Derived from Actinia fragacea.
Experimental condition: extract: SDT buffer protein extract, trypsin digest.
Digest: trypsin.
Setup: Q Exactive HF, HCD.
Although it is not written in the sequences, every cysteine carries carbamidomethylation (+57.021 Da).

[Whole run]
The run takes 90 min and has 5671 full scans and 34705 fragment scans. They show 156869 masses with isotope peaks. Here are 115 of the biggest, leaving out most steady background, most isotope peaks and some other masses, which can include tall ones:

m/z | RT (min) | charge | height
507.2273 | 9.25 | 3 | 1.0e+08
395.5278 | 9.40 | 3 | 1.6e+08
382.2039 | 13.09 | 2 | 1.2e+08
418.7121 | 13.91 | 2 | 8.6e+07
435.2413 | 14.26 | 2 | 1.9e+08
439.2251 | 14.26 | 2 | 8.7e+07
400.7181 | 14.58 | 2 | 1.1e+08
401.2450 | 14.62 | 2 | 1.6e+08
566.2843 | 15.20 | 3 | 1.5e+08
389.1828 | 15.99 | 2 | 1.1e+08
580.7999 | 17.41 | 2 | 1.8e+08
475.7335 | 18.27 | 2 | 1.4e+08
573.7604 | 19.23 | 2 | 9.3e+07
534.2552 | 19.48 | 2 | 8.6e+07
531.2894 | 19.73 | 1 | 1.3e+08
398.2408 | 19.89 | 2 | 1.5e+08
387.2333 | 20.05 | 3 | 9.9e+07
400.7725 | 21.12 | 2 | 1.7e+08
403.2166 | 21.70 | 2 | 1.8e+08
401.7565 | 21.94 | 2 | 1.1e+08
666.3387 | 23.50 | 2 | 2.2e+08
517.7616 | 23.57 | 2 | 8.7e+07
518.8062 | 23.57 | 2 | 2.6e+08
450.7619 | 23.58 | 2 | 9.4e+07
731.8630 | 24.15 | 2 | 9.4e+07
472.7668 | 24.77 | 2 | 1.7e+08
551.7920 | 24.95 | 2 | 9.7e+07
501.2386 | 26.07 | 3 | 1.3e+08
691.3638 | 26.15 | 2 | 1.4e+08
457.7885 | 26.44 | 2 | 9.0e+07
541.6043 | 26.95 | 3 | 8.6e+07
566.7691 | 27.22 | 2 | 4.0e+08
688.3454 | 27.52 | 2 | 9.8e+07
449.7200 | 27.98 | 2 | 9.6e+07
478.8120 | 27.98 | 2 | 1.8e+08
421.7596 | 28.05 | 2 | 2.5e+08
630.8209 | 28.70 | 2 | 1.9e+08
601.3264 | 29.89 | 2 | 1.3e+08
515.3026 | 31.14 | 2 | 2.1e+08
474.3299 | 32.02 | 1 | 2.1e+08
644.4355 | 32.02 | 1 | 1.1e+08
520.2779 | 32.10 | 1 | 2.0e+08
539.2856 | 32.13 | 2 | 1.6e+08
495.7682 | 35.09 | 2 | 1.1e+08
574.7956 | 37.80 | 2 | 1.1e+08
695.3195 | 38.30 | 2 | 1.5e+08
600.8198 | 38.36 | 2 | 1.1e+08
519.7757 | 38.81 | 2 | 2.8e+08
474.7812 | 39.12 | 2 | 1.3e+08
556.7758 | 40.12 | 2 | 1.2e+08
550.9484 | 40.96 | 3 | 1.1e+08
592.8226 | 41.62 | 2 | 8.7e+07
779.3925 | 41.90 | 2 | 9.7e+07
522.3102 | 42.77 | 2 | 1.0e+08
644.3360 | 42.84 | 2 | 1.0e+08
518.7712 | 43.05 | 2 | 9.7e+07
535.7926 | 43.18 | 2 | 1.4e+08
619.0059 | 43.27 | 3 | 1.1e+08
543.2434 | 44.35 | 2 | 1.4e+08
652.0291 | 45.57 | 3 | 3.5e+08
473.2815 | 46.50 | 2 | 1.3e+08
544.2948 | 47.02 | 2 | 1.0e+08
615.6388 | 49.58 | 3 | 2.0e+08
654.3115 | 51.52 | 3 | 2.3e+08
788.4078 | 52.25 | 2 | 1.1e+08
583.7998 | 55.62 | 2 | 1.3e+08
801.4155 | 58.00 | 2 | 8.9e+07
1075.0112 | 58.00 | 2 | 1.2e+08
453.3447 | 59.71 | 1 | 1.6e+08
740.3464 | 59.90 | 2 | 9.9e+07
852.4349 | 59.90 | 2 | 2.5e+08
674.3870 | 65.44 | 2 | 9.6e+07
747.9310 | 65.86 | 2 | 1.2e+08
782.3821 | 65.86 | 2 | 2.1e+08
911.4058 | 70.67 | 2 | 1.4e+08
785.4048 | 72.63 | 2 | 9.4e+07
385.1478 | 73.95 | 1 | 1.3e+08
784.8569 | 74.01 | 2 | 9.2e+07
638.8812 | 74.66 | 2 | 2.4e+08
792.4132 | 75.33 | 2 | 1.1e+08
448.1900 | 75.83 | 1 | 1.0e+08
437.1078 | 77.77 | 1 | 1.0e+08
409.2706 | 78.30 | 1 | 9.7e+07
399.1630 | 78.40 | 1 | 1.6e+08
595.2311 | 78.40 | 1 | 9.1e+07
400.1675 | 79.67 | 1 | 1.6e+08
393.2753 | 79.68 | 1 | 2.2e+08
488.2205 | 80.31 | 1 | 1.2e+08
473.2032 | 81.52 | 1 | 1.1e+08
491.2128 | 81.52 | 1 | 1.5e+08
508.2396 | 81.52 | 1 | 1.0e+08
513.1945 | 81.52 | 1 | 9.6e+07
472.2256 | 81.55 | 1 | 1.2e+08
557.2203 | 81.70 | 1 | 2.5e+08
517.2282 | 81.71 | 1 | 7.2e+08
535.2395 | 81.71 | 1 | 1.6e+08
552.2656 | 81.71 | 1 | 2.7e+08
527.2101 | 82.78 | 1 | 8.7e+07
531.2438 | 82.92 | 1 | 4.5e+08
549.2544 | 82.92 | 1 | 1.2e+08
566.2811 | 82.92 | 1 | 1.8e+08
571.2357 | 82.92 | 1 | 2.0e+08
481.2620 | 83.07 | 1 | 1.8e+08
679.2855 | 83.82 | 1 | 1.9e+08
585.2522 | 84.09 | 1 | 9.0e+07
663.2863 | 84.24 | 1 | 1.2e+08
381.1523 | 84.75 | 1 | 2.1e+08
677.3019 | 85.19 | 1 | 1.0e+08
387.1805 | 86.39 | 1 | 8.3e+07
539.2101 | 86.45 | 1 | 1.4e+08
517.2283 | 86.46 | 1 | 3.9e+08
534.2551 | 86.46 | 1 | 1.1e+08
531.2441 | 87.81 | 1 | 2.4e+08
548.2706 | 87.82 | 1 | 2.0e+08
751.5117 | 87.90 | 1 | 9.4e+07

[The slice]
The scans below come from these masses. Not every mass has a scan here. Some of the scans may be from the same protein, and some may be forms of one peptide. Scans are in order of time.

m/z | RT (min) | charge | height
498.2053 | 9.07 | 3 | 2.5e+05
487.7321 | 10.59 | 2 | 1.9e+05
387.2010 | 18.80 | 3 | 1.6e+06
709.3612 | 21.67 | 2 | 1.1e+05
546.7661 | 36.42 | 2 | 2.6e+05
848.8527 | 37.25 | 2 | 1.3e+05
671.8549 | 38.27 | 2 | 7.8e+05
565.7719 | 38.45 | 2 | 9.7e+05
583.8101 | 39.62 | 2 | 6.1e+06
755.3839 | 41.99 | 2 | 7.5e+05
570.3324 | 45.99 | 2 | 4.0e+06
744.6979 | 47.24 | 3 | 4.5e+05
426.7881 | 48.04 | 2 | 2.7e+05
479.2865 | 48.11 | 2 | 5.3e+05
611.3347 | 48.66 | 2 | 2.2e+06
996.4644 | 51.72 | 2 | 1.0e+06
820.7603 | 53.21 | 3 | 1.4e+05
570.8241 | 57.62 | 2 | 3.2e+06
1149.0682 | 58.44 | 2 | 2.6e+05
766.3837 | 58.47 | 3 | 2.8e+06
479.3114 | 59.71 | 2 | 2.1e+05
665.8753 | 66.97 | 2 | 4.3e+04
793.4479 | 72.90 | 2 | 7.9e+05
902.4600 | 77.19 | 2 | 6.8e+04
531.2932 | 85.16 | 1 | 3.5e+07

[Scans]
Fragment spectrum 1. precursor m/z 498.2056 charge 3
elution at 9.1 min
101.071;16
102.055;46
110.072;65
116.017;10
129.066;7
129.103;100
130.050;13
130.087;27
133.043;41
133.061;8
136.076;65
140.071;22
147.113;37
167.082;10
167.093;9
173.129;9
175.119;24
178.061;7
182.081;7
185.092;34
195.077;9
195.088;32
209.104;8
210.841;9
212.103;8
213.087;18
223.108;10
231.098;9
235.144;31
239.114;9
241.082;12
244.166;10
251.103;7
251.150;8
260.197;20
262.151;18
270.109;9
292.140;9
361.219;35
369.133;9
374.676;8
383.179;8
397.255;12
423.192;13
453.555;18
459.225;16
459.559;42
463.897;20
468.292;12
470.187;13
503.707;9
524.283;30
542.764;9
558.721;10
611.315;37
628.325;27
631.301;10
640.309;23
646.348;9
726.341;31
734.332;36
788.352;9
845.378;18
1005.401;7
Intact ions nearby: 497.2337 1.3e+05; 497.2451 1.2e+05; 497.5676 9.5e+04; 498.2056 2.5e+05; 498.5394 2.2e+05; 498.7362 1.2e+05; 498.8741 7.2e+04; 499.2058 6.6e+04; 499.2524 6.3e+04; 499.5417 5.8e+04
Ions assigned:
147.113: y1
260.197: y2
397.255: y3
468.292: y4
628.325: y5
788.352: y6
845.378: y7
423.192: y7++
1005.401: y8
129.103: y1-H2O
130.087: y1-NH3
558.721: y9-H2O++
212.103: b2-H2O
213.087: b2-NH3
470.187: b4-H2O
101.071: a1
369.133: internal CAH
102.055: imm E
110.072: imm H
133.043: imm C(cam)
Suggested sequence: QTEECGCCAHIK
Confidence in the match: 99%
Alternative assignments: none close
From: Uncharacterized protein LOC116291488 isoform X1 (LOC116291488, A0A6P8HPD7, Actinia tenebrosa)

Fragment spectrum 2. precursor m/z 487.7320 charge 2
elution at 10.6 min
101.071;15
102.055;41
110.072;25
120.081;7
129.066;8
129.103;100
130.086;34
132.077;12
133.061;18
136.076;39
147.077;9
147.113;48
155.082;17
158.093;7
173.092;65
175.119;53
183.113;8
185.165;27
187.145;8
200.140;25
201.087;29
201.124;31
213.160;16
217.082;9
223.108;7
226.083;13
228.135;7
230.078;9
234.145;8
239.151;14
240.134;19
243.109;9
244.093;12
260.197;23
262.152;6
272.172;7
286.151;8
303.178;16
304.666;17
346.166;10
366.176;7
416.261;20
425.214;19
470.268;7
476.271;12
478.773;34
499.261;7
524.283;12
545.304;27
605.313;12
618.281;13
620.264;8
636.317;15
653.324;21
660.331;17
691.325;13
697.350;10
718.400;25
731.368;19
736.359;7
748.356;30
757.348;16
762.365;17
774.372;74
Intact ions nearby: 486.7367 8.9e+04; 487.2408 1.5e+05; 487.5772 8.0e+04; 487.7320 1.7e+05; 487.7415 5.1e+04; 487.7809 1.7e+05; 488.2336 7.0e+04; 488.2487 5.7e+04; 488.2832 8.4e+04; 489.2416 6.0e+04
Ions assigned:
175.119: y1
303.178: y2
416.261: y3
545.304: y4
660.331: y5
774.372: y6
201.087: b2
158.093: y1-NH3
286.151: y2-NH3
757.348: y6-NH3
173.092: a2
101.071: imm Q
102.055: imm E
Suggested sequence: AENDELQR
Confidence in the match: 99%
Alternative assignments: none close
From: Unconventional myosin-XVIIIa-like (LOC116286766, A0A6P8H9N8, Actinia tenebrosa)

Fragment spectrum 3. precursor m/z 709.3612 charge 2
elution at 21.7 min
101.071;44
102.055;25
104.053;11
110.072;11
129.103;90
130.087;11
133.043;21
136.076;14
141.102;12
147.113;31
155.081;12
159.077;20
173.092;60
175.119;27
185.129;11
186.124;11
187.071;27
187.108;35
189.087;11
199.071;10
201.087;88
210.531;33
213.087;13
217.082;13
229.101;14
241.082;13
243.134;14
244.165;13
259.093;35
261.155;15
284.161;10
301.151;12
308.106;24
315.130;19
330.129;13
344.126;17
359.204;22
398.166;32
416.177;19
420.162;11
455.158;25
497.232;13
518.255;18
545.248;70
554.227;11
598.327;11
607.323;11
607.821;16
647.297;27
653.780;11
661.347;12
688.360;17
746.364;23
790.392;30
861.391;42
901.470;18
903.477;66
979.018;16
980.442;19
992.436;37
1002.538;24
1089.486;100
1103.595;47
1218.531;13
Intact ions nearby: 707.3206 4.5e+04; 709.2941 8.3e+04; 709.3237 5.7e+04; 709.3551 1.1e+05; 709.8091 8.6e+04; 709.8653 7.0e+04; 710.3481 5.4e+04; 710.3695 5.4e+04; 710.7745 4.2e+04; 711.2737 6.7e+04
Ions assigned:
147.113: y1
661.347: y5
790.392: y6
903.477: y7
1002.538: y8
1103.595: y9
187.071: b2
315.130: b3
416.177: b4
129.103: y1-H2O
130.087: y1-NH3
607.323: y10-H2O++
607.821: y10-NH3++
398.166: b4-H2O
497.232: b5-H2O
159.077: a2
301.151: internal AQT
101.071: imm Q
102.055: imm E
Suggested sequence: DAQTVIEEQEKK
Confidence in the match: 99%
Alternative assignments: none close
From: Unconventional myosin-XVIIIa-like (LOC116286766, A0A6P8H9N8, Actinia tenebrosa)
Further peaks fit a co-eluting peptide: AEEPMDVEQENK, charge 2, m/z 709.81; its peaks: b2 201.087, y2 261.155, b3 330.129, y4 518.255, y5 647.297, y6 746.364, y7 861.391, y8 992.436, y9 1089.486, y10 1218.531

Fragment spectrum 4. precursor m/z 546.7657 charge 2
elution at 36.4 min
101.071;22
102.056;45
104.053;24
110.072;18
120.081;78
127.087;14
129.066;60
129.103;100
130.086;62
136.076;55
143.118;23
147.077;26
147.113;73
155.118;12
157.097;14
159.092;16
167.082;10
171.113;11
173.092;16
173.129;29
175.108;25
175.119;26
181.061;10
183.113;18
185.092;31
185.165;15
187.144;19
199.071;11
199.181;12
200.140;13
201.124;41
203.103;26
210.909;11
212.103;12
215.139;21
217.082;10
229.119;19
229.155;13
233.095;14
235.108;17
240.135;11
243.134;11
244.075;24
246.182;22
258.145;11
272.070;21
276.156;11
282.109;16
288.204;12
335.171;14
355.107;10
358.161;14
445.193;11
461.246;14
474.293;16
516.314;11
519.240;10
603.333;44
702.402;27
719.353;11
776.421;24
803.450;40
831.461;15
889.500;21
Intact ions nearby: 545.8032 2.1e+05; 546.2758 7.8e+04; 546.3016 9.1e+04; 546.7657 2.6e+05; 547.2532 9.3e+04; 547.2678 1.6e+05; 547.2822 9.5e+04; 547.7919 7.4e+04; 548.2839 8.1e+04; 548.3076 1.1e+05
Ions assigned:
147.113: y1
246.182: y2
474.293: y4
603.333: y5
702.402: y6
803.450: y7
129.103: y1-H2O
130.086: y1-NH3
229.155: y2-NH3
272.070: b2-H2O
102.056: a1
358.161: internal EDL
445.193: internal TVED
Suggested sequence: ECTVEDLVK
Confidence in the match: 99%
Alternative assignments: none close
From: DNA damage-binding protein 1-like (LOC116287078, A0A6P8HA27, Actinia tenebrosa)

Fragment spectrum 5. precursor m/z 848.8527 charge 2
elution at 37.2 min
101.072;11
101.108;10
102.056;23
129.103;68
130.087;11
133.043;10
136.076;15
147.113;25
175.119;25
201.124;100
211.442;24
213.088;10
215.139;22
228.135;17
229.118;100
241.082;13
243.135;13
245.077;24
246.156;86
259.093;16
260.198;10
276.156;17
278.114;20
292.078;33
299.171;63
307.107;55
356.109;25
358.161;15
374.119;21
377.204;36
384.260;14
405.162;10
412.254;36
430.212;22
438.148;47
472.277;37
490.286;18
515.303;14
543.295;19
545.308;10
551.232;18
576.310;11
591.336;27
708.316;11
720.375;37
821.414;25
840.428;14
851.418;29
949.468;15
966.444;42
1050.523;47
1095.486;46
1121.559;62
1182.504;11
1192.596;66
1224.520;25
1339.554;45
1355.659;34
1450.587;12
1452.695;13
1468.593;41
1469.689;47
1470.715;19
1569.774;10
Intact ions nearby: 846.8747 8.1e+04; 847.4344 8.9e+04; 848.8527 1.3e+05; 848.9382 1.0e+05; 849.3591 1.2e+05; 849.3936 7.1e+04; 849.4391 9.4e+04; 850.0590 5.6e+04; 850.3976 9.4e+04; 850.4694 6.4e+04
Ions assigned:
147.113: y1
276.156: y2
377.204: y3
490.286: y4
591.336: y5
720.375: y6
851.418: y7
966.444: y8
1095.486: y9
1224.520: y10
1339.554: y11
1468.593: y12
229.118: b2
358.161: b3
129.103: y1-H2O
130.087: y1-NH3
472.277: y4-H2O
1450.587: y12-H2O
201.124: a2
356.109: internal EED-H2O
374.119: internal EED
101.108: imm K
102.056: imm E
Suggested sequence: VEEDEEDMETLTEK
Confidence in the match: 90%
Alternative assignments: none close
From: Unconventional myosin-XVIIIa-like (LOC116286766, A0A6P8H9N8, Actinia tenebrosa)

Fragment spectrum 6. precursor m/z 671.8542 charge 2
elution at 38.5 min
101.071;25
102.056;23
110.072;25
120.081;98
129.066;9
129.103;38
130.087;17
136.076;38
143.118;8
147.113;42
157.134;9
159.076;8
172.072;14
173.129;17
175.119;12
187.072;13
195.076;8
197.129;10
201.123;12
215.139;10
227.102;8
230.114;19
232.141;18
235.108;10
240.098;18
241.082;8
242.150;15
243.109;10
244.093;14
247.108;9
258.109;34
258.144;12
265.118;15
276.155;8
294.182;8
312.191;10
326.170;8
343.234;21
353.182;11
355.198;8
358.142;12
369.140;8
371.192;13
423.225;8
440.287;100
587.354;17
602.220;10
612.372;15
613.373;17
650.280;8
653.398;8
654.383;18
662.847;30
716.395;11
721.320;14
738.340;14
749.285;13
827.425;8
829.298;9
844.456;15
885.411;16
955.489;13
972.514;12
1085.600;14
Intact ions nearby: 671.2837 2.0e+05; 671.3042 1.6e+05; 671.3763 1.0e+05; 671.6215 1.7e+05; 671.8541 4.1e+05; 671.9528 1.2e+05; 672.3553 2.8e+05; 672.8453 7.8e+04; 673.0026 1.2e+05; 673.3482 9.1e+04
Ions assigned:
147.113: y1
343.234: y3
440.287: y4
587.354: y5
294.182: y5++
716.395: y6
844.456: y7
972.514: y8
1085.600: y9
258.109: b2
371.192: b3
129.103: y1-H2O
130.087: y1-NH3
827.425: y7-NH3
955.489: y8-NH3
240.098: b2-H2O
241.082: b2-NH3
353.182: b3-H2O
738.340: b6-H2O
885.411: b7-H2O
101.071: a1
230.114: a2
662.847: prec-H2O++
197.129: internal PV
242.150: internal IQ
102.056: imm E
120.081: imm F
Suggested sequence: QEIQQEFPPVK
Confidence in the match: 99%
Alternative assignments: none close
From: NPC intracellular cholesterol transporter 2-like (LOC116305190, A0A6P8IYL3, Actinia tenebrosa)
Further peaks fit a co-eluting peptide: YDHDAFLGEDQANEMEK, charge 3, m/z 671.28; its peaks: y2 276.155, b5 602.220, y5 650.280, y6 721.320, b6 749.285

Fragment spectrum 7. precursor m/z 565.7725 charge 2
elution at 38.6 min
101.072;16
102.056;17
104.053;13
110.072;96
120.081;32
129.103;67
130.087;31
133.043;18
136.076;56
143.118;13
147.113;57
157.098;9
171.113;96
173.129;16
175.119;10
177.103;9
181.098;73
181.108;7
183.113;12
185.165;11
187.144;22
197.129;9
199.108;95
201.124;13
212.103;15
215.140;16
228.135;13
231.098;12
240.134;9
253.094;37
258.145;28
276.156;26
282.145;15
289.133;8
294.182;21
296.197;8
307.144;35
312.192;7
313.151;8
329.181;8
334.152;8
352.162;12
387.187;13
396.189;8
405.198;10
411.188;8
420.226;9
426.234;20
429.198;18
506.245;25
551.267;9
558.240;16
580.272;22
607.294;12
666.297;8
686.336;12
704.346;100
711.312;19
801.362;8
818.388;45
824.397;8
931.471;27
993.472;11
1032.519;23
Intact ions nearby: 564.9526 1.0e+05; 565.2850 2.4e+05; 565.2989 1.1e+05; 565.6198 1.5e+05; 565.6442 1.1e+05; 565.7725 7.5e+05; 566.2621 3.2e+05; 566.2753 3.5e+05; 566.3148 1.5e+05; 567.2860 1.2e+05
Ions assigned:
147.113: y1
307.144: y2
420.226: y3
551.267: y4
666.297: y5
993.472: y8
253.094: b2
352.162: b3
580.272: b5
711.312: b6
824.397: b7
129.103: y1-H2O
130.087: y1-NH3
289.133: y2-H2O
334.152: b3-H2O
104.053: imm M
110.072: imm H
133.043: imm C(cam)
Suggested sequence: HDVIDMLCK
Confidence in the match: 99%
Alternative assignments: none close
From: Uncharacterized protein LOC116291958 (LOC116291958, A0A6P8HF54, Actinia tenebrosa)

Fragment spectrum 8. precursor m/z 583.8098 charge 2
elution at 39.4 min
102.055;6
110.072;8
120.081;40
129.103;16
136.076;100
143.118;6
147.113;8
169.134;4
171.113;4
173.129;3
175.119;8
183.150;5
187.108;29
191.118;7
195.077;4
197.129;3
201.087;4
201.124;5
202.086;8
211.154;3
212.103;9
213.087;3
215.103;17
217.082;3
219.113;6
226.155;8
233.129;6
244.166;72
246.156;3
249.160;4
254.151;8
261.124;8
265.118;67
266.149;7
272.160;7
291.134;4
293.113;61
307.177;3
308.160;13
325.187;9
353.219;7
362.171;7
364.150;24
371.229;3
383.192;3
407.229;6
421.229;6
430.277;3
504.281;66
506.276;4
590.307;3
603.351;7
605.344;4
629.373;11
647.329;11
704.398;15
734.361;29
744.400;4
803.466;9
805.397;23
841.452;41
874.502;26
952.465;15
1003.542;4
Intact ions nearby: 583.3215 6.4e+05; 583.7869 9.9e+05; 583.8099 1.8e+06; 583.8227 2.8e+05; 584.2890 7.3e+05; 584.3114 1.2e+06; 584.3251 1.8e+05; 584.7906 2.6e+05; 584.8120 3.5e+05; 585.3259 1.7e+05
Ions assigned:
147.113: y1
244.166: y2
407.229: y3
504.281: y4
603.351: y5
704.398: y6
803.466: y7
874.502: y8
1003.542: y9
293.113: b2
364.150: b3
129.103: y1-H2O
226.155: y2-H2O
265.118: a2
143.118: internal AV-CO
169.134: internal VP-CO
171.113: internal AV
173.129: internal VT-CO
197.129: internal VP
201.087: internal EA
201.124: internal VT
233.129: internal PY-CO
254.151: internal AVT-H2O
261.124: internal PY
272.160: internal AVT
371.229: internal AVTV
102.055: imm E
136.076: imm Y
Suggested sequence: YEAVTVPYPK
Confidence in the match: 99%
Alternative assignments: none close
From: ATP synthase subunit d, mitochondrial (LOC116302693, A0A6P8ILQ7, Actinia tenebrosa)

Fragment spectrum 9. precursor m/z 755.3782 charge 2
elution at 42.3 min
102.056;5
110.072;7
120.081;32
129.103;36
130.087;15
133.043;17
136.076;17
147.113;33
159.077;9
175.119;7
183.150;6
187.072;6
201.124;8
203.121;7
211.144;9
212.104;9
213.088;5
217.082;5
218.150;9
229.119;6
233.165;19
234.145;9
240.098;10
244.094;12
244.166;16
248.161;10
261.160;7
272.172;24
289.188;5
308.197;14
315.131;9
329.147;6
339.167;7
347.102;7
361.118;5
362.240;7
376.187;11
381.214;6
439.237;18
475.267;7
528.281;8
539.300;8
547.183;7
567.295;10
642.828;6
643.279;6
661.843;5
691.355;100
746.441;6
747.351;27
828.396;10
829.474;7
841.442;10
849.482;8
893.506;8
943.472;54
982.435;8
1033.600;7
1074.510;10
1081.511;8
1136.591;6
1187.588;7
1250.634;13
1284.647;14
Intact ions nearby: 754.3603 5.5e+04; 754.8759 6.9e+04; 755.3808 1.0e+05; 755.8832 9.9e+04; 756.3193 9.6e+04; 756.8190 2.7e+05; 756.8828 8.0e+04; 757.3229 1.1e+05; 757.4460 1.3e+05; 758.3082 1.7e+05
Ions assigned:
147.113: y1
849.482: y7
1033.600: y9
661.843: y11++
187.072: b2
347.102: b3
547.183: b5
129.103: y1-H2O
130.087: y1-NH3
159.077: a2
102.056: imm E
120.081: imm F
133.043: imm C(cam)
Suggested sequence: DACEAINKFDVVK at M+1
Confidence in the match: 85%
Alternative assignments: none close
From: Uncharacterized protein LOC116291958 (LOC116291958, A0A6P8HF54, Actinia tenebrosa)

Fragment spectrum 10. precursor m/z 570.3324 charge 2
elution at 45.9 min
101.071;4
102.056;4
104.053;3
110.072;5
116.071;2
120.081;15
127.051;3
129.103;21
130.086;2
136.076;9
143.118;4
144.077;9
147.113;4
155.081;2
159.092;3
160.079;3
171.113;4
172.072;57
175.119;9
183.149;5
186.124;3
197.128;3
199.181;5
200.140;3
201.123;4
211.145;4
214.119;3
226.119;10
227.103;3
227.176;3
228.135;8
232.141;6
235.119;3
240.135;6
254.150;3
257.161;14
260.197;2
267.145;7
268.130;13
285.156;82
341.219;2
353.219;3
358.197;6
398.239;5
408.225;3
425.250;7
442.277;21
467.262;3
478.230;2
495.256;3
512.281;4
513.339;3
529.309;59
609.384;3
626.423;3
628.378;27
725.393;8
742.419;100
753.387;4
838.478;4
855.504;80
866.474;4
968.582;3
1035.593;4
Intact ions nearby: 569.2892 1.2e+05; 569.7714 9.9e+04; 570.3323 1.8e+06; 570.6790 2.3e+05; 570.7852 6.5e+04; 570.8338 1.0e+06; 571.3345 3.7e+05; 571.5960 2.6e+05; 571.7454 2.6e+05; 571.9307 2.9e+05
Ions assigned:
175.119: y1
232.141: y2
442.277: y4
529.309: y5
628.378: y6
742.419: y7
855.504: y8
968.582: y9
172.072: b2
285.156: b3
398.239: b4
512.281: b5
425.250: y4-NH3
725.393: y7-NH3
838.478: y8-NH3
267.145: b3-H2O
268.130: b3-NH3
495.256: b5-NH3
144.077: a2
257.161: a3
143.118: internal GL-CO
171.113: internal GL
183.149: internal PI-CO
186.124: internal NV-CO
199.181: internal LI-CO
200.140: internal IN-CO
211.145: internal PI
214.119: internal NV
227.176: internal LI
228.135: internal IN
341.219: internal LIN
Suggested sequence: NGLINVSPIGR
Confidence in the match: 99%
Alternative assignments: none close
From: Phosphomannomutase (LOC116291174, A0A6P8HNG2, Actinia tenebrosa)

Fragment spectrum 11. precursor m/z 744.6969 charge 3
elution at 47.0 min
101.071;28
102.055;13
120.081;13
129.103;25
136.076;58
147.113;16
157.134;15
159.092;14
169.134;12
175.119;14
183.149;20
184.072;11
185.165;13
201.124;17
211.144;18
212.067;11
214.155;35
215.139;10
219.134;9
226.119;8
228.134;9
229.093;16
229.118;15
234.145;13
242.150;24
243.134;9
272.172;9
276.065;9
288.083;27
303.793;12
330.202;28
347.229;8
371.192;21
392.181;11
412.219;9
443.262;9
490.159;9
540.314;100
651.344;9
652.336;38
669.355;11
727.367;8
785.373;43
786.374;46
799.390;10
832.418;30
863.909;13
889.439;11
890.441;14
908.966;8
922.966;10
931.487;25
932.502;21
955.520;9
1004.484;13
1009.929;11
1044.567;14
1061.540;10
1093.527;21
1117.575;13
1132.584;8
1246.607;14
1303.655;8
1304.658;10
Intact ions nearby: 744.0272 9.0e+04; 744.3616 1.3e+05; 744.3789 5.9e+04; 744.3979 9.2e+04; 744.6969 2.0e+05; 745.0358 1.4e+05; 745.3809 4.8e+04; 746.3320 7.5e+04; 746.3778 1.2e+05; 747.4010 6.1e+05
Ions assigned:
147.113: y1
234.145: y2
727.367: y13++
799.390: y15++
863.909: y16++
229.118: b2
392.181: b3
129.103: y1-H2O
201.124: a2
101.071: imm Q
102.055: imm E
136.076: imm Y
Suggested sequence: LDYLEGSTVDKQTLSTMDSK at M+1
Confidence in the match: 90%
Alternative assignments: none close
From: Unconventional myosin-XVIIIa-like (LOC116286766, A0A6P8H9N8, Actinia tenebrosa)

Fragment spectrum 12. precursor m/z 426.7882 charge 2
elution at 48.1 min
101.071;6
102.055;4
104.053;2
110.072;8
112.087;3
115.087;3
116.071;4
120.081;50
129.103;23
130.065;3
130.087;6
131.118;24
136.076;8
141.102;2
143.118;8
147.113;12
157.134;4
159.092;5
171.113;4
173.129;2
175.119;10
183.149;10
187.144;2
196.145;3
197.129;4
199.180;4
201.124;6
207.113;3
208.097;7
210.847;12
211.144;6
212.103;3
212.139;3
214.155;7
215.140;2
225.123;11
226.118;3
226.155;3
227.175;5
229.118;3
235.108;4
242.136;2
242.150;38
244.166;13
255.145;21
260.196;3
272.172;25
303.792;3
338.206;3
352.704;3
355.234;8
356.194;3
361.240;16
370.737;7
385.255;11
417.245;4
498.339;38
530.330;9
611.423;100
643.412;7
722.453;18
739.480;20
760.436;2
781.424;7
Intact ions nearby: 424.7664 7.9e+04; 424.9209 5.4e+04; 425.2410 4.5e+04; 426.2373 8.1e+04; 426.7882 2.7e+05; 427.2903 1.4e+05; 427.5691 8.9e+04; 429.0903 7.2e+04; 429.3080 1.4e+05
Ions assigned:
175.119: y1
272.172: y2
385.255: y3
498.339: y4
611.423: y5
739.480: y6
242.150: b2
355.234: b3
255.145: y2-NH3
722.453: y6-NH3
225.123: b2-NH3
338.206: b3-NH3
214.155: a2
183.149: internal IP-CO
199.180: internal LL-CO
211.144: internal IP
227.175: internal LL
101.071: imm Q
112.087: imm R-NH3
Suggested sequence: IQLLIPR
Confidence in the match: 99%
Alternative assignments: none close
From: Proteasome activator complex subunit 3-like (LOC116301822, A0A6P8IJ42, Actinia tenebrosa)

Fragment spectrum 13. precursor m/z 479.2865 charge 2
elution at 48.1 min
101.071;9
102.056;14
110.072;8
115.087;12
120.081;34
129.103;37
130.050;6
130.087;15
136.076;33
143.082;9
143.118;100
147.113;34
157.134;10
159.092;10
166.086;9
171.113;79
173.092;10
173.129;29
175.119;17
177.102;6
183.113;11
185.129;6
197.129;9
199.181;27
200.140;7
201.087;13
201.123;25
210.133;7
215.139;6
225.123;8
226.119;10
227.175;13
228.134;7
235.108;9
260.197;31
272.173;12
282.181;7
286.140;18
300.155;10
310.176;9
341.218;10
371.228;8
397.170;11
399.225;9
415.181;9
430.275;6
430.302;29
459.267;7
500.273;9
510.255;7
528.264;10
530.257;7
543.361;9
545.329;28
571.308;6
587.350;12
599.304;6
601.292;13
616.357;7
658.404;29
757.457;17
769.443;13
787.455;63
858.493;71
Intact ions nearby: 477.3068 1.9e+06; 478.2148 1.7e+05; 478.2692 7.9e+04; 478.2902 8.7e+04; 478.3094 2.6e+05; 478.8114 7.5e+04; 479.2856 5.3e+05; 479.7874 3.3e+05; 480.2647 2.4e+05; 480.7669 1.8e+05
Ions assigned:
147.113: y1
260.197: y2
430.302: y4
545.329: y5
787.455: y7
858.493: y8
171.113: b2
300.155: b3
528.264: b5
129.103: y1-H2O
130.087: y1-NH3
769.443: y7-H2O
510.255: b5-H2O
143.118: a2
500.273: a5
173.092: internal AE-CO
199.181: internal LL-CO
201.087: internal AE
227.175: internal LL
286.140: internal LDG
399.225: internal LDGL
415.181: internal ELDG
102.056: imm E
Suggested sequence: VAELDGLLK
Confidence in the match: 99%
Alternative assignments: none close
From: Proteasome activator complex subunit 3-like (LOC116301822, A0A6P8IJ42, Actinia tenebrosa)

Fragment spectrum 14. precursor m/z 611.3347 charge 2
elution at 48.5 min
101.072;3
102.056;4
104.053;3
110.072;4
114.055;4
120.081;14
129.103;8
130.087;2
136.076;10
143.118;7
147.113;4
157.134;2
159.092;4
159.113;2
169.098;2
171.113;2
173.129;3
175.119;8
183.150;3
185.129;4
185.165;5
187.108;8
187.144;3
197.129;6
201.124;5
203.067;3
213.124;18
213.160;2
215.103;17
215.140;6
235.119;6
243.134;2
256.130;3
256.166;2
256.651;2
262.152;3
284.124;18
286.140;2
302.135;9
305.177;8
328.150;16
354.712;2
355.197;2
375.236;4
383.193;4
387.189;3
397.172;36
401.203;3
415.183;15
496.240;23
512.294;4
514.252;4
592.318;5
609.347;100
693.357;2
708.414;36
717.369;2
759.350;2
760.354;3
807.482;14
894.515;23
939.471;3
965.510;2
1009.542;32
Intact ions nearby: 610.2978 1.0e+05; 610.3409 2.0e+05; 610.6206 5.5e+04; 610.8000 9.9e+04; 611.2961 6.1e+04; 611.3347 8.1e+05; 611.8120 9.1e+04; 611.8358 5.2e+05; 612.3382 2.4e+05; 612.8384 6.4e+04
Ions assigned:
175.119: y1
262.152: y2
375.236: y3
512.294: y4
609.347: y5
305.177: y5++
708.414: y6
354.712: y6++
807.482: y7
894.515: y8
1009.542: y9
114.055: b1
213.124: b2
328.150: b3
415.183: b4
514.252: b5
592.318: y5-NH3
397.172: b4-H2O
496.240: b5-H2O
185.129: a2
387.189: a4
159.113: internal SV-CO
169.098: internal SV-H2O
173.129: internal LS-CO
187.108: internal SV
197.129: internal VP
201.124: internal LS
203.067: internal DS
215.103: internal VD
235.119: internal PH
284.124: internal VDS-H2O
302.135: internal VDS
401.203: internal VDSV
110.072: imm H
Suggested sequence: (+42.01)-AVDSVVPHLSR
Confidence in the match: 99%
Alternative assignments: none close
From: 1,4-alpha-glucan-branching enzyme-like isoform X1 (LOC116300890, A0A6P8IG85, Actinia tenebrosa)

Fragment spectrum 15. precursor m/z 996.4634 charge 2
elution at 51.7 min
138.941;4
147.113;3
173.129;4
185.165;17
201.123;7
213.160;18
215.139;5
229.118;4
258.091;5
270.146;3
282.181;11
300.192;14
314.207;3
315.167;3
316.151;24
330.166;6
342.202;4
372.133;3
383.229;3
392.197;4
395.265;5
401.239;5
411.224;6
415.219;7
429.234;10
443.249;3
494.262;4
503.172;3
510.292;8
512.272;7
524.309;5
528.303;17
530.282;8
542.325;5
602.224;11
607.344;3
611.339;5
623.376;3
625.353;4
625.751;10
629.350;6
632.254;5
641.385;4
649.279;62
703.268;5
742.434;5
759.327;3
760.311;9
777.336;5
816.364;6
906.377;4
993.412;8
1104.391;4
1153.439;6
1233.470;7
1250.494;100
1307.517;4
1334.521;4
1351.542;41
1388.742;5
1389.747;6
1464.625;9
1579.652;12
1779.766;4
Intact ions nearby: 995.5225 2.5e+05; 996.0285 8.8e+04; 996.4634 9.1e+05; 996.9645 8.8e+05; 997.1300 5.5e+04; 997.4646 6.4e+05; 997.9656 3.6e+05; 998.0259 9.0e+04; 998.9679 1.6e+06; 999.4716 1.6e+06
Ions assigned:
147.113: y1
392.197: y3
649.279: y5
777.336: y6
906.377: y7
993.412: y8
1153.439: y9
1250.494: y10
625.751: y10++
1351.542: y11
1464.625: y12
1579.652: y13
1779.766: y15
213.160: b2
300.192: b3
528.303: b5
641.385: b6
742.434: b7
632.254: y5-NH3
760.311: y6-NH3
1233.470: y10-NH3
1334.521: y11-NH3
282.181: b3-H2O
395.265: b4-H2O
510.292: b5-H2O
623.376: b6-H2O
185.165: a2
173.129: internal SL-CO
201.123: internal SL
215.139: internal IT
229.118: internal LD
258.091: internal PC
316.151: internal SLD
330.166: internal DIT
342.202: internal LDI
372.133: internal PCN
415.219: internal VSLD
429.234: internal SLDI
443.249: internal LDIT
503.172: internal PCNM
602.224: internal PCSEQ
Suggested sequence: LVSLDITPCSEQPCNMK
Confidence in the match: 99%
Alternative assignments: none close
From: NPC intracellular cholesterol transporter 2-like (LOC116305190, A0A6P8IYL3, Actinia tenebrosa)

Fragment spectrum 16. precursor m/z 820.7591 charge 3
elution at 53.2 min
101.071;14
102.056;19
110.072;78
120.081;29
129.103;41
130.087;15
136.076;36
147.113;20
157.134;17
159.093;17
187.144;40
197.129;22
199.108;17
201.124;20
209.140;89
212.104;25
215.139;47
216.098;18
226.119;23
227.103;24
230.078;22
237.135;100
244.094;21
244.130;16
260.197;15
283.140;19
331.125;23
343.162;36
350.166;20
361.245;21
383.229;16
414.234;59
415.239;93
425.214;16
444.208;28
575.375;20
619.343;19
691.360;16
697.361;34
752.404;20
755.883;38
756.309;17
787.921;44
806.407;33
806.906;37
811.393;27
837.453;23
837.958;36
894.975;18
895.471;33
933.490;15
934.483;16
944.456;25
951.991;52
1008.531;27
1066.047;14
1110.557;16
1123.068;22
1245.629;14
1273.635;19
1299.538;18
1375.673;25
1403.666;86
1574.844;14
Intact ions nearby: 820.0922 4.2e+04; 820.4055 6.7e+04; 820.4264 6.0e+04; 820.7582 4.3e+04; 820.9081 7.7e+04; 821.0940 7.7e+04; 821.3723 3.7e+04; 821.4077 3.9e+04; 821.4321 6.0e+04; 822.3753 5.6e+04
Ions assigned:
147.113: y1
260.197: y2
361.245: y3
575.375: y5
933.490: y9
752.404: y15++
1574.844: y16
787.921: y16++
837.453: y17++
894.975: y18++
951.991: y19++
1008.531: y20++
1066.047: y21++
1123.068: y22++
215.139: b2
444.208: b4
129.103: y1-H2O
130.087: y1-NH3
197.129: b2-H2O
187.144: a2
244.094: internal GDA
331.125: internal TND
343.162: internal NDL
837.958: y17++ isotope
895.471: y18++ isotope
Suggested sequence: LTNDLNDVAGNLGTKGDADTITLK at M+1
Confidence in the match: 99%
Alternative assignments: none close
From: Unconventional myosin-XVIIIa-like (LOC116286766, A0A6P8H9N8, Actinia tenebrosa)

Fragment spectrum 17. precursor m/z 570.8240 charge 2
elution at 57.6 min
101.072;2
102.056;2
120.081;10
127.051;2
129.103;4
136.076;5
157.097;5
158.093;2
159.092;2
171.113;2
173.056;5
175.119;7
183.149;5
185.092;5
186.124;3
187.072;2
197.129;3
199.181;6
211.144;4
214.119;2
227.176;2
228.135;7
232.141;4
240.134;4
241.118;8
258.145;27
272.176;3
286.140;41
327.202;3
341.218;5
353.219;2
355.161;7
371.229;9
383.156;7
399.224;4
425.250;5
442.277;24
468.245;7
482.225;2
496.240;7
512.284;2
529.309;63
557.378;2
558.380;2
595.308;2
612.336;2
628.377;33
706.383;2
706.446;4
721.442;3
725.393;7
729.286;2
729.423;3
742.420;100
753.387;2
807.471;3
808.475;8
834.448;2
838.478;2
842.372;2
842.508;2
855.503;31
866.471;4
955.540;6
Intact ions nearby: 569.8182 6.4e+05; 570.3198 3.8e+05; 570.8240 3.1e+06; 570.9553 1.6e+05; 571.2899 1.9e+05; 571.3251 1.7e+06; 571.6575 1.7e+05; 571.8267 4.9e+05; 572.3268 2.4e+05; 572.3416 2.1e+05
Relative to scan 10, this peptide measures about 0.98 Da heavier. The peaks in common include scan 10's y1, y2, y4, y5, y6, y7 and y8. Moved by the same mass: scan 10's b2 to 173.056, b3 to 286.140, b4 to 399.224.
Ions assigned:
175.119: y1
232.141: y2
442.277: y4
529.309: y5
628.377: y6
742.420: y7
855.503: y8
173.056: b2
286.140: b3
399.224: b4
612.336: b6
158.093: y1-NH3
425.250: y4-NH3
512.284: y5-NH3
725.393: y7-NH3
838.478: y8-NH3
496.240: b5-NH3
595.308: b6-NH3
258.145: a3
371.229: a4
157.097: internal SP-CO
171.113: internal GL
183.149: internal PI-CO
185.092: internal SP
186.124: internal NV-CO
199.181: internal LI-CO
211.144: internal PI
214.119: internal NV
227.176: internal LI
228.135: internal IN
327.202: internal INV
341.218: internal LIN
Suggested sequence: N(+0.98)GLINVSPIGR
Confidence in the match: 98%
Alternative assignments: none close
From: Phosphomannomutase (LOC116291174, A0A6P8HNG2, Actinia tenebrosa)

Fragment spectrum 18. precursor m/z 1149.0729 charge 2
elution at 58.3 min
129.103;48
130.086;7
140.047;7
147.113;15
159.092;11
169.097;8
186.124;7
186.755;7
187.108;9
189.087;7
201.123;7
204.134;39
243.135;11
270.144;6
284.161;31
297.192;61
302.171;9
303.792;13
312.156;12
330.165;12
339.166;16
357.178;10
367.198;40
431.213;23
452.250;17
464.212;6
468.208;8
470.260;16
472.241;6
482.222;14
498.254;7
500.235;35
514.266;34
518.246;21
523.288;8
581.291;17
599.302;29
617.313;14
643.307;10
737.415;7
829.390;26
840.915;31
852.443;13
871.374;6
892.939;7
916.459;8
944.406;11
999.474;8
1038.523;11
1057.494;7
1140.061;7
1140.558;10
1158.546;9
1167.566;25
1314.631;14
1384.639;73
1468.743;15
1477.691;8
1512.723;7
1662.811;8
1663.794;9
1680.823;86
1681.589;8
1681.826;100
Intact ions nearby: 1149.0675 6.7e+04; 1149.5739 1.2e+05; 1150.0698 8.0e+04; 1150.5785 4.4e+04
Ions assigned:
147.113: y1
204.134: y2
367.198: y3
514.266: y4
643.307: y5
829.390: y6
944.406: y7
1057.494: y8
1158.546: y9
1384.639: y11
1512.723: y12
1680.823: y14
840.915: y14++
189.087: b2
302.171: b3
431.213: b4
518.246: b5
617.313: b6
1468.743: b14
129.103: y1-H2O
130.086: y1-NH3
186.124: y2-H2O
187.108: y2-NH3
1662.811: y14-H2O
1663.794: y14-NH3
284.161: b3-H2O
500.235: b5-H2O
599.302: b6-H2O
1140.061: prec-H2O++
1140.558: prec-NH3++
169.097: internal PA
201.123: internal SL
243.135: internal LE
297.192: internal PAK
312.156: internal SLE-H2O
330.165: internal SLE
523.288: internal PAKPE
159.092: imm W
1681.826: y14 isotope
Suggested sequence: TSLESVPAKPETIDWEFYGK
Confidence in the match: 99%
Alternative assignments: none close
From: ATP synthase subunit d, mitochondrial (LOC116302693, A0A6P8ILQ7, Actinia tenebrosa)

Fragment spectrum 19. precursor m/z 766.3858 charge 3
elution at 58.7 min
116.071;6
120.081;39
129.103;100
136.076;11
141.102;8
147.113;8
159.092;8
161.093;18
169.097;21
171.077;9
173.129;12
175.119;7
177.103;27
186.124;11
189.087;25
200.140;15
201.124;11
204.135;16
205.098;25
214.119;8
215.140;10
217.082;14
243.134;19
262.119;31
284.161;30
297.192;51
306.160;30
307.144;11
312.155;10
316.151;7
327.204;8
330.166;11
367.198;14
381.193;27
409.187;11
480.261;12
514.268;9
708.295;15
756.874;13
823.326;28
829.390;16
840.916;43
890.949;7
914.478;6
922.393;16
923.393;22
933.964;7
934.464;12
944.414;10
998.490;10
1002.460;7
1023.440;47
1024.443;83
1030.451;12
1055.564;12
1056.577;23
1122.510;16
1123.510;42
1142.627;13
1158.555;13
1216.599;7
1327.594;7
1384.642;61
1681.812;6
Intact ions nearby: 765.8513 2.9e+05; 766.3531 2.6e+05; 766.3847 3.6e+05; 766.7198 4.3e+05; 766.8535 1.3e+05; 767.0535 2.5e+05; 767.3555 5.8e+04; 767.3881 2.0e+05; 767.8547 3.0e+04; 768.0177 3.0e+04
The same neutral mass as scan 18, in a different charge state and at about the same time. The peaks in common include scan 18's y2, y3, y4, y6, y7, y9, y11 and y14++.
Ions assigned:
147.113: y1
204.135: y2
367.198: y3
514.268: y4
829.390: y6
944.414: y7
1158.555: y9
1384.642: y11
756.874: y12++
840.916: y14++
933.964: y16++
998.490: y17++
189.087: b2
129.103: y1-H2O
186.124: y2-H2O
171.077: b2-H2O
284.161: b3-H2O
161.093: a2
297.192: internal PAK
312.155: internal SLE-H2O
316.151: internal ESV
330.166: internal SLE
120.081: imm F
136.076: imm Y
159.092: imm W
934.464: y16++ isotope
Suggested sequence: TSLESVPAKPETIDWEFYGK
Confidence in the match: 99%
Alternative assignments: none close
From: ATP synthase subunit d, mitochondrial (LOC116302693, A0A6P8ILQ7, Actinia tenebrosa)
Further peaks fit a co-eluting peptide: GFGFVTVDSAEDMR, charge 2, m/z 765.85; its peaks: y1 175.119, b2 205.098, b3 262.119, y2 306.160, b4 409.187, y6 708.295, y7 823.326, y8 922.393, y9 1023.440, y10 1122.510

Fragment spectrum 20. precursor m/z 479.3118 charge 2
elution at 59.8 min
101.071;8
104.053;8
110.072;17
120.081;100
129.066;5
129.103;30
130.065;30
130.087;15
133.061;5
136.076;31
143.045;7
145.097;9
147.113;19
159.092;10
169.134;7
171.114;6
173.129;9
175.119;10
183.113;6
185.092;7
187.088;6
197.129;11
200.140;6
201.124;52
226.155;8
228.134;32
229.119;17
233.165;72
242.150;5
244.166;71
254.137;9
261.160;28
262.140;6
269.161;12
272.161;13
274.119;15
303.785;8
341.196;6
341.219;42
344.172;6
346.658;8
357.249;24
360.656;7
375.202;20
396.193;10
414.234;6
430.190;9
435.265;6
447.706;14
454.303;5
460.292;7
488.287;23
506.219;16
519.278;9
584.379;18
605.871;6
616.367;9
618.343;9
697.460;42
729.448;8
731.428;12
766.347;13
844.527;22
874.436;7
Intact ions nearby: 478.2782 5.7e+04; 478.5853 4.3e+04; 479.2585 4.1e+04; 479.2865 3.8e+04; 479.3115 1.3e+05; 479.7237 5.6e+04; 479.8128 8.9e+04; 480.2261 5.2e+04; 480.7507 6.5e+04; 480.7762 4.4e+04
Ions assigned:
147.113: y1
244.166: y2
357.249: y3
584.379: y5
697.460: y6
844.527: y7
261.160: b2
488.287: b4
129.103: y1-H2O
130.087: y1-NH3
226.155: y2-H2O
233.165: a2
460.292: a4
200.140: internal IN-CO
228.134: internal IN
341.219: internal INI
375.202: internal FIN
454.303: internal INIL
120.081: imm F
Suggested sequence: IFINILPK
Confidence in the match: 99%
Alternative assignments: none close
From: Serine/threonine kinase-like domain-containing protein STKLD1 (LOC116294856, A0A6P8I0I4, Actinia tenebrosa)

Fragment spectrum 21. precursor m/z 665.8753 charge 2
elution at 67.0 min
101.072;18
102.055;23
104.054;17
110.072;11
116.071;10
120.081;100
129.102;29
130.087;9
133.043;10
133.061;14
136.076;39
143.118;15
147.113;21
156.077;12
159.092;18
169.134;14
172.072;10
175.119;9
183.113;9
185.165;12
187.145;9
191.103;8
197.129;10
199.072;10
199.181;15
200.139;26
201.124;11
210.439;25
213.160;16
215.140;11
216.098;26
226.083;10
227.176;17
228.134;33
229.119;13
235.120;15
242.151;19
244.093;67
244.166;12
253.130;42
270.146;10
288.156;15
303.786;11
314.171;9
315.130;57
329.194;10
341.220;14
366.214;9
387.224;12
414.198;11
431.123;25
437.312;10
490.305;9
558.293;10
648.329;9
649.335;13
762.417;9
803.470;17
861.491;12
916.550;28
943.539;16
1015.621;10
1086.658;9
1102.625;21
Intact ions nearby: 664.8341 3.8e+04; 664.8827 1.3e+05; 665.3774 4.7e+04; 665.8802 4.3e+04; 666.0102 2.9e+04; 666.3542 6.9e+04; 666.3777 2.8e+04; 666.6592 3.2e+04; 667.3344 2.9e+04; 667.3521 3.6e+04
Ions assigned:
147.113: y1
490.305: y4
803.470: y7
916.550: y8
1015.621: y9
1086.658: y10
244.093: b2
315.130: b3
414.198: b4
129.102: y1-H2O
130.087: y1-NH3
226.083: b2-H2O
216.098: a2
314.171: internal IAE
102.055: imm E
104.054: imm M
Suggested sequence: NEAVIAEIMLVK at M+1
Confidence in the match: 99%
Alternative assignments: none close
From: Aldehyde dehydrogenase (LOC116288039, A0A6P8HDH0, Actinia tenebrosa)

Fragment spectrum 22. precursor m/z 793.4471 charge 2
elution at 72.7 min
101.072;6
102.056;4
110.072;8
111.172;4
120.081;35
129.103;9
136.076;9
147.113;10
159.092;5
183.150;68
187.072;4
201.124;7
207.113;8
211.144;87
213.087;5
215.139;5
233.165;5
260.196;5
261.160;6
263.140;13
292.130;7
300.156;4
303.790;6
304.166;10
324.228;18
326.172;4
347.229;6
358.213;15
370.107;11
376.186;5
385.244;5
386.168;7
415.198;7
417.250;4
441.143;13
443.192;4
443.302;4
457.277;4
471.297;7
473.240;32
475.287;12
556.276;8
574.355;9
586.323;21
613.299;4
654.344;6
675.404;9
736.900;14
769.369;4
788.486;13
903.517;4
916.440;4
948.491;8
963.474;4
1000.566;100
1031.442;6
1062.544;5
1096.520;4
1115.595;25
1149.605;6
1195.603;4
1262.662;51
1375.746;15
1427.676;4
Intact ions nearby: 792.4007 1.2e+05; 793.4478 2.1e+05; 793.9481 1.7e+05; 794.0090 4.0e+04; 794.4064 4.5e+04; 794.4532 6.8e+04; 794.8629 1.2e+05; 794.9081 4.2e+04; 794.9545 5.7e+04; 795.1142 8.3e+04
Ions assigned:
147.113: y1
260.196: y2
347.229: y3
475.287: y4
574.355: y5
675.404: y6
788.486: y7
903.517: y8
1000.566: y9
1115.595: y10
1262.662: y11
1375.746: y12
736.900: y13++
211.144: b2
324.228: b3
471.297: b4
586.323: b5
129.103: y1-H2O
457.277: y4-H2O
183.150: a2
443.302: a4
201.124: internal TV
213.087: internal DP
215.139: internal LT
233.165: internal IF-CO
261.160: internal IF
326.172: internal PDL
358.213: internal PIF
376.186: internal IFD
473.240: internal PIFD
654.344: internal PDLTVQ
101.072: imm Q
120.081: imm F
Suggested sequence: LPIFDPDLTVQSLK
Confidence in the match: 99%
Alternative assignments: none close
From: Uncharacterized protein LOC116291958 (LOC116291958, A0A6P8HF54, Actinia tenebrosa)

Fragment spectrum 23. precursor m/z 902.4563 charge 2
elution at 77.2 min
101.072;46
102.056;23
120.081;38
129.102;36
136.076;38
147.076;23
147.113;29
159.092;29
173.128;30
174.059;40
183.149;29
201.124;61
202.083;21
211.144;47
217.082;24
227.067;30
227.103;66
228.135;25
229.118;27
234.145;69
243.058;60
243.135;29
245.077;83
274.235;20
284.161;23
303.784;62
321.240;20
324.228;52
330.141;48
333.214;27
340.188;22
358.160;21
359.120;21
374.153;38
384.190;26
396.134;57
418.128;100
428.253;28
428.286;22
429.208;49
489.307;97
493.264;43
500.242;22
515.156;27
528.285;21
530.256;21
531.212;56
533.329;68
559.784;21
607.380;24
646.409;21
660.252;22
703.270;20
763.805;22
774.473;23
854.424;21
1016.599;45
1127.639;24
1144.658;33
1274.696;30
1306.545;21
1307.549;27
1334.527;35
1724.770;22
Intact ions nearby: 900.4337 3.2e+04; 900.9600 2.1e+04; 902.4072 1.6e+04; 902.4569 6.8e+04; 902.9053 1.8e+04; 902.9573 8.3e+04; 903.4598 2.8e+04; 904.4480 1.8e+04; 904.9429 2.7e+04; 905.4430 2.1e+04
Ions assigned:
147.113: y1
234.145: y2
333.214: y3
533.329: y5
646.409: y6
774.473: y7
1016.599: y9
1144.658: y10
174.059: b1
418.128: b3
531.212: b4
660.252: b5
129.102: y1-H2O
428.286: y4-H2O
1127.639: y10-NH3
358.160: internal EDL
101.072: imm Q
102.056: imm E
Suggested sequence: (+42.01)-MEDLEQLEQLSLVSK
Confidence in the match: 99%
Alternative assignments: none close
From: RNA helicase (LOC116286429, A0A6P8GX15, Actinia tenebrosa)

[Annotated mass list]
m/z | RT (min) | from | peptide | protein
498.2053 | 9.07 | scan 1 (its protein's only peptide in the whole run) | QTEECGCCAHIK | Uncharacterized protein LOC116291488 isoform X1 (A0A6P8HPD7) (rests on one peptide)
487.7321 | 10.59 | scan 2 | AENDELQR | Unconventional myosin-XVIIIa-like (A0A6P8H9N8)
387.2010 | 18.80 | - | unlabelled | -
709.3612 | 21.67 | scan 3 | DAQTVIEEQEKK | Unconventional myosin-XVIIIa-like (A0A6P8H9N8)
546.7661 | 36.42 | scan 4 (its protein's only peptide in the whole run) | ECTVEDLVK | DNA damage-binding protein 1-like (A0A6P8HA27) (rests on one peptide)
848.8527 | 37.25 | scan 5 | VEEDEEDMETLTEK | Unconventional myosin-XVIIIa-like (A0A6P8H9N8)
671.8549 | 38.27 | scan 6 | QEIQQEFPPVK | NPC intracellular cholesterol transporter 2-like (A0A6P8IYL3)
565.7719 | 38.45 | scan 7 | HDVIDMLCK | Uncharacterized protein LOC116291958 (A0A6P8HF54)
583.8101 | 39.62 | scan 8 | YEAVTVPYPK | ATP synthase subunit d, mitochondrial (A0A6P8ILQ7)
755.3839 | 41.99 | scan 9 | DACEAINKFDVVK at M+1 | Uncharacterized protein LOC116291958 (A0A6P8HF54)
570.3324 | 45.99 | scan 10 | NGLINVSPIGR | Phosphomannomutase (A0A6P8HNG2)
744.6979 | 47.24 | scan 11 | LDYLEGSTVDKQTLSTMDSK at M+1 | Unconventional myosin-XVIIIa-like (A0A6P8H9N8)
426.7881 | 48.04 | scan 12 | IQLLIPR | Proteasome activator complex subunit 3-like (A0A6P8IJ42)
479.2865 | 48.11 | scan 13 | VAELDGLLK | Proteasome activator complex subunit 3-like (A0A6P8IJ42)
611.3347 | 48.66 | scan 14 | (+42.01)-AVDSVVPHLSR | 1,4-alpha-glucan-branching enzyme-like isoform X1 (A0A6P8IG85)
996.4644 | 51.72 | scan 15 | LVSLDITPCSEQPCNMK | NPC intracellular cholesterol transporter 2-like (A0A6P8IYL3)
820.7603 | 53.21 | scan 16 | LTNDLNDVAGNLGTKGDADTITLK at M+1 | Unconventional myosin-XVIIIa-like (A0A6P8H9N8)
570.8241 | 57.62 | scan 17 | N(+0.98)GLINVSPIGR | Phosphomannomutase (A0A6P8HNG2)
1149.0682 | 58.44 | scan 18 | TSLESVPAKPETIDWEFYGK | ATP synthase subunit d, mitochondrial (A0A6P8ILQ7)
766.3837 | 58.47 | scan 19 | TSLESVPAKPETIDWEFYGK | ATP synthase subunit d, mitochondrial (A0A6P8ILQ7)
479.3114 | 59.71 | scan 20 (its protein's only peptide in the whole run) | IFINILPK | Serine/threonine kinase-like domain-containing protein STKLD1 (A0A6P8I0I4) (rests on one peptide)
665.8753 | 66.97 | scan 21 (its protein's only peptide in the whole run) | NEAVIAEIMLVK at M+1 | Aldehyde dehydrogenase (A0A6P8HDH0) (rests on one peptide)
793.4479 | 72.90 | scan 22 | LPIFDPDLTVQSLK | Uncharacterized protein LOC116291958 (A0A6P8HF54)
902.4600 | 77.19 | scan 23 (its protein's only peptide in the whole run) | (+42.01)-MEDLEQLEQLSLVSK | RNA helicase (A0A6P8GX15) (rests on one peptide)
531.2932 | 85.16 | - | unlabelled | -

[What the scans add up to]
- Scans 2, 3, 5, 11 and 16: 5 peptides of Unconventional myosin-XVIIIa-like (LOC116286766, A0A6P8H9N8, Actinia tenebrosa). These scans cover residues 1539-1546, 1642-1665, 1791-1802, 1872-1885 and 1928-1947 of its 2206 residues.
- Scans 6 and 15: 2 peptides of NPC intracellular cholesterol transporter 2-like (LOC116305190, A0A6P8IYL3, Actinia tenebrosa). These scans cover residues 38-54 and 117-127 of its 152 residues.
- Scans 7, 9 and 22: 3 peptides of Uncharacterized protein LOC116291958 (LOC116291958, A0A6P8HF54, Actinia tenebrosa). These scans cover residues 909-935 and 1029-1037 of its 1076 residues.
- Scans 8, 18 and 19: 2 peptides of ATP synthase subunit d, mitochondrial (LOC116302693, A0A6P8ILQ7, Actinia tenebrosa). These scans cover residues 40-59 and 74-83 of its 157 residues.
- Scans 12 and 13: 2 peptides of Proteasome activator complex subunit 3-like (LOC116301822, A0A6P8IJ42, Actinia tenebrosa). These scans cover residues 29-37 and 127-133 of its 241 residues.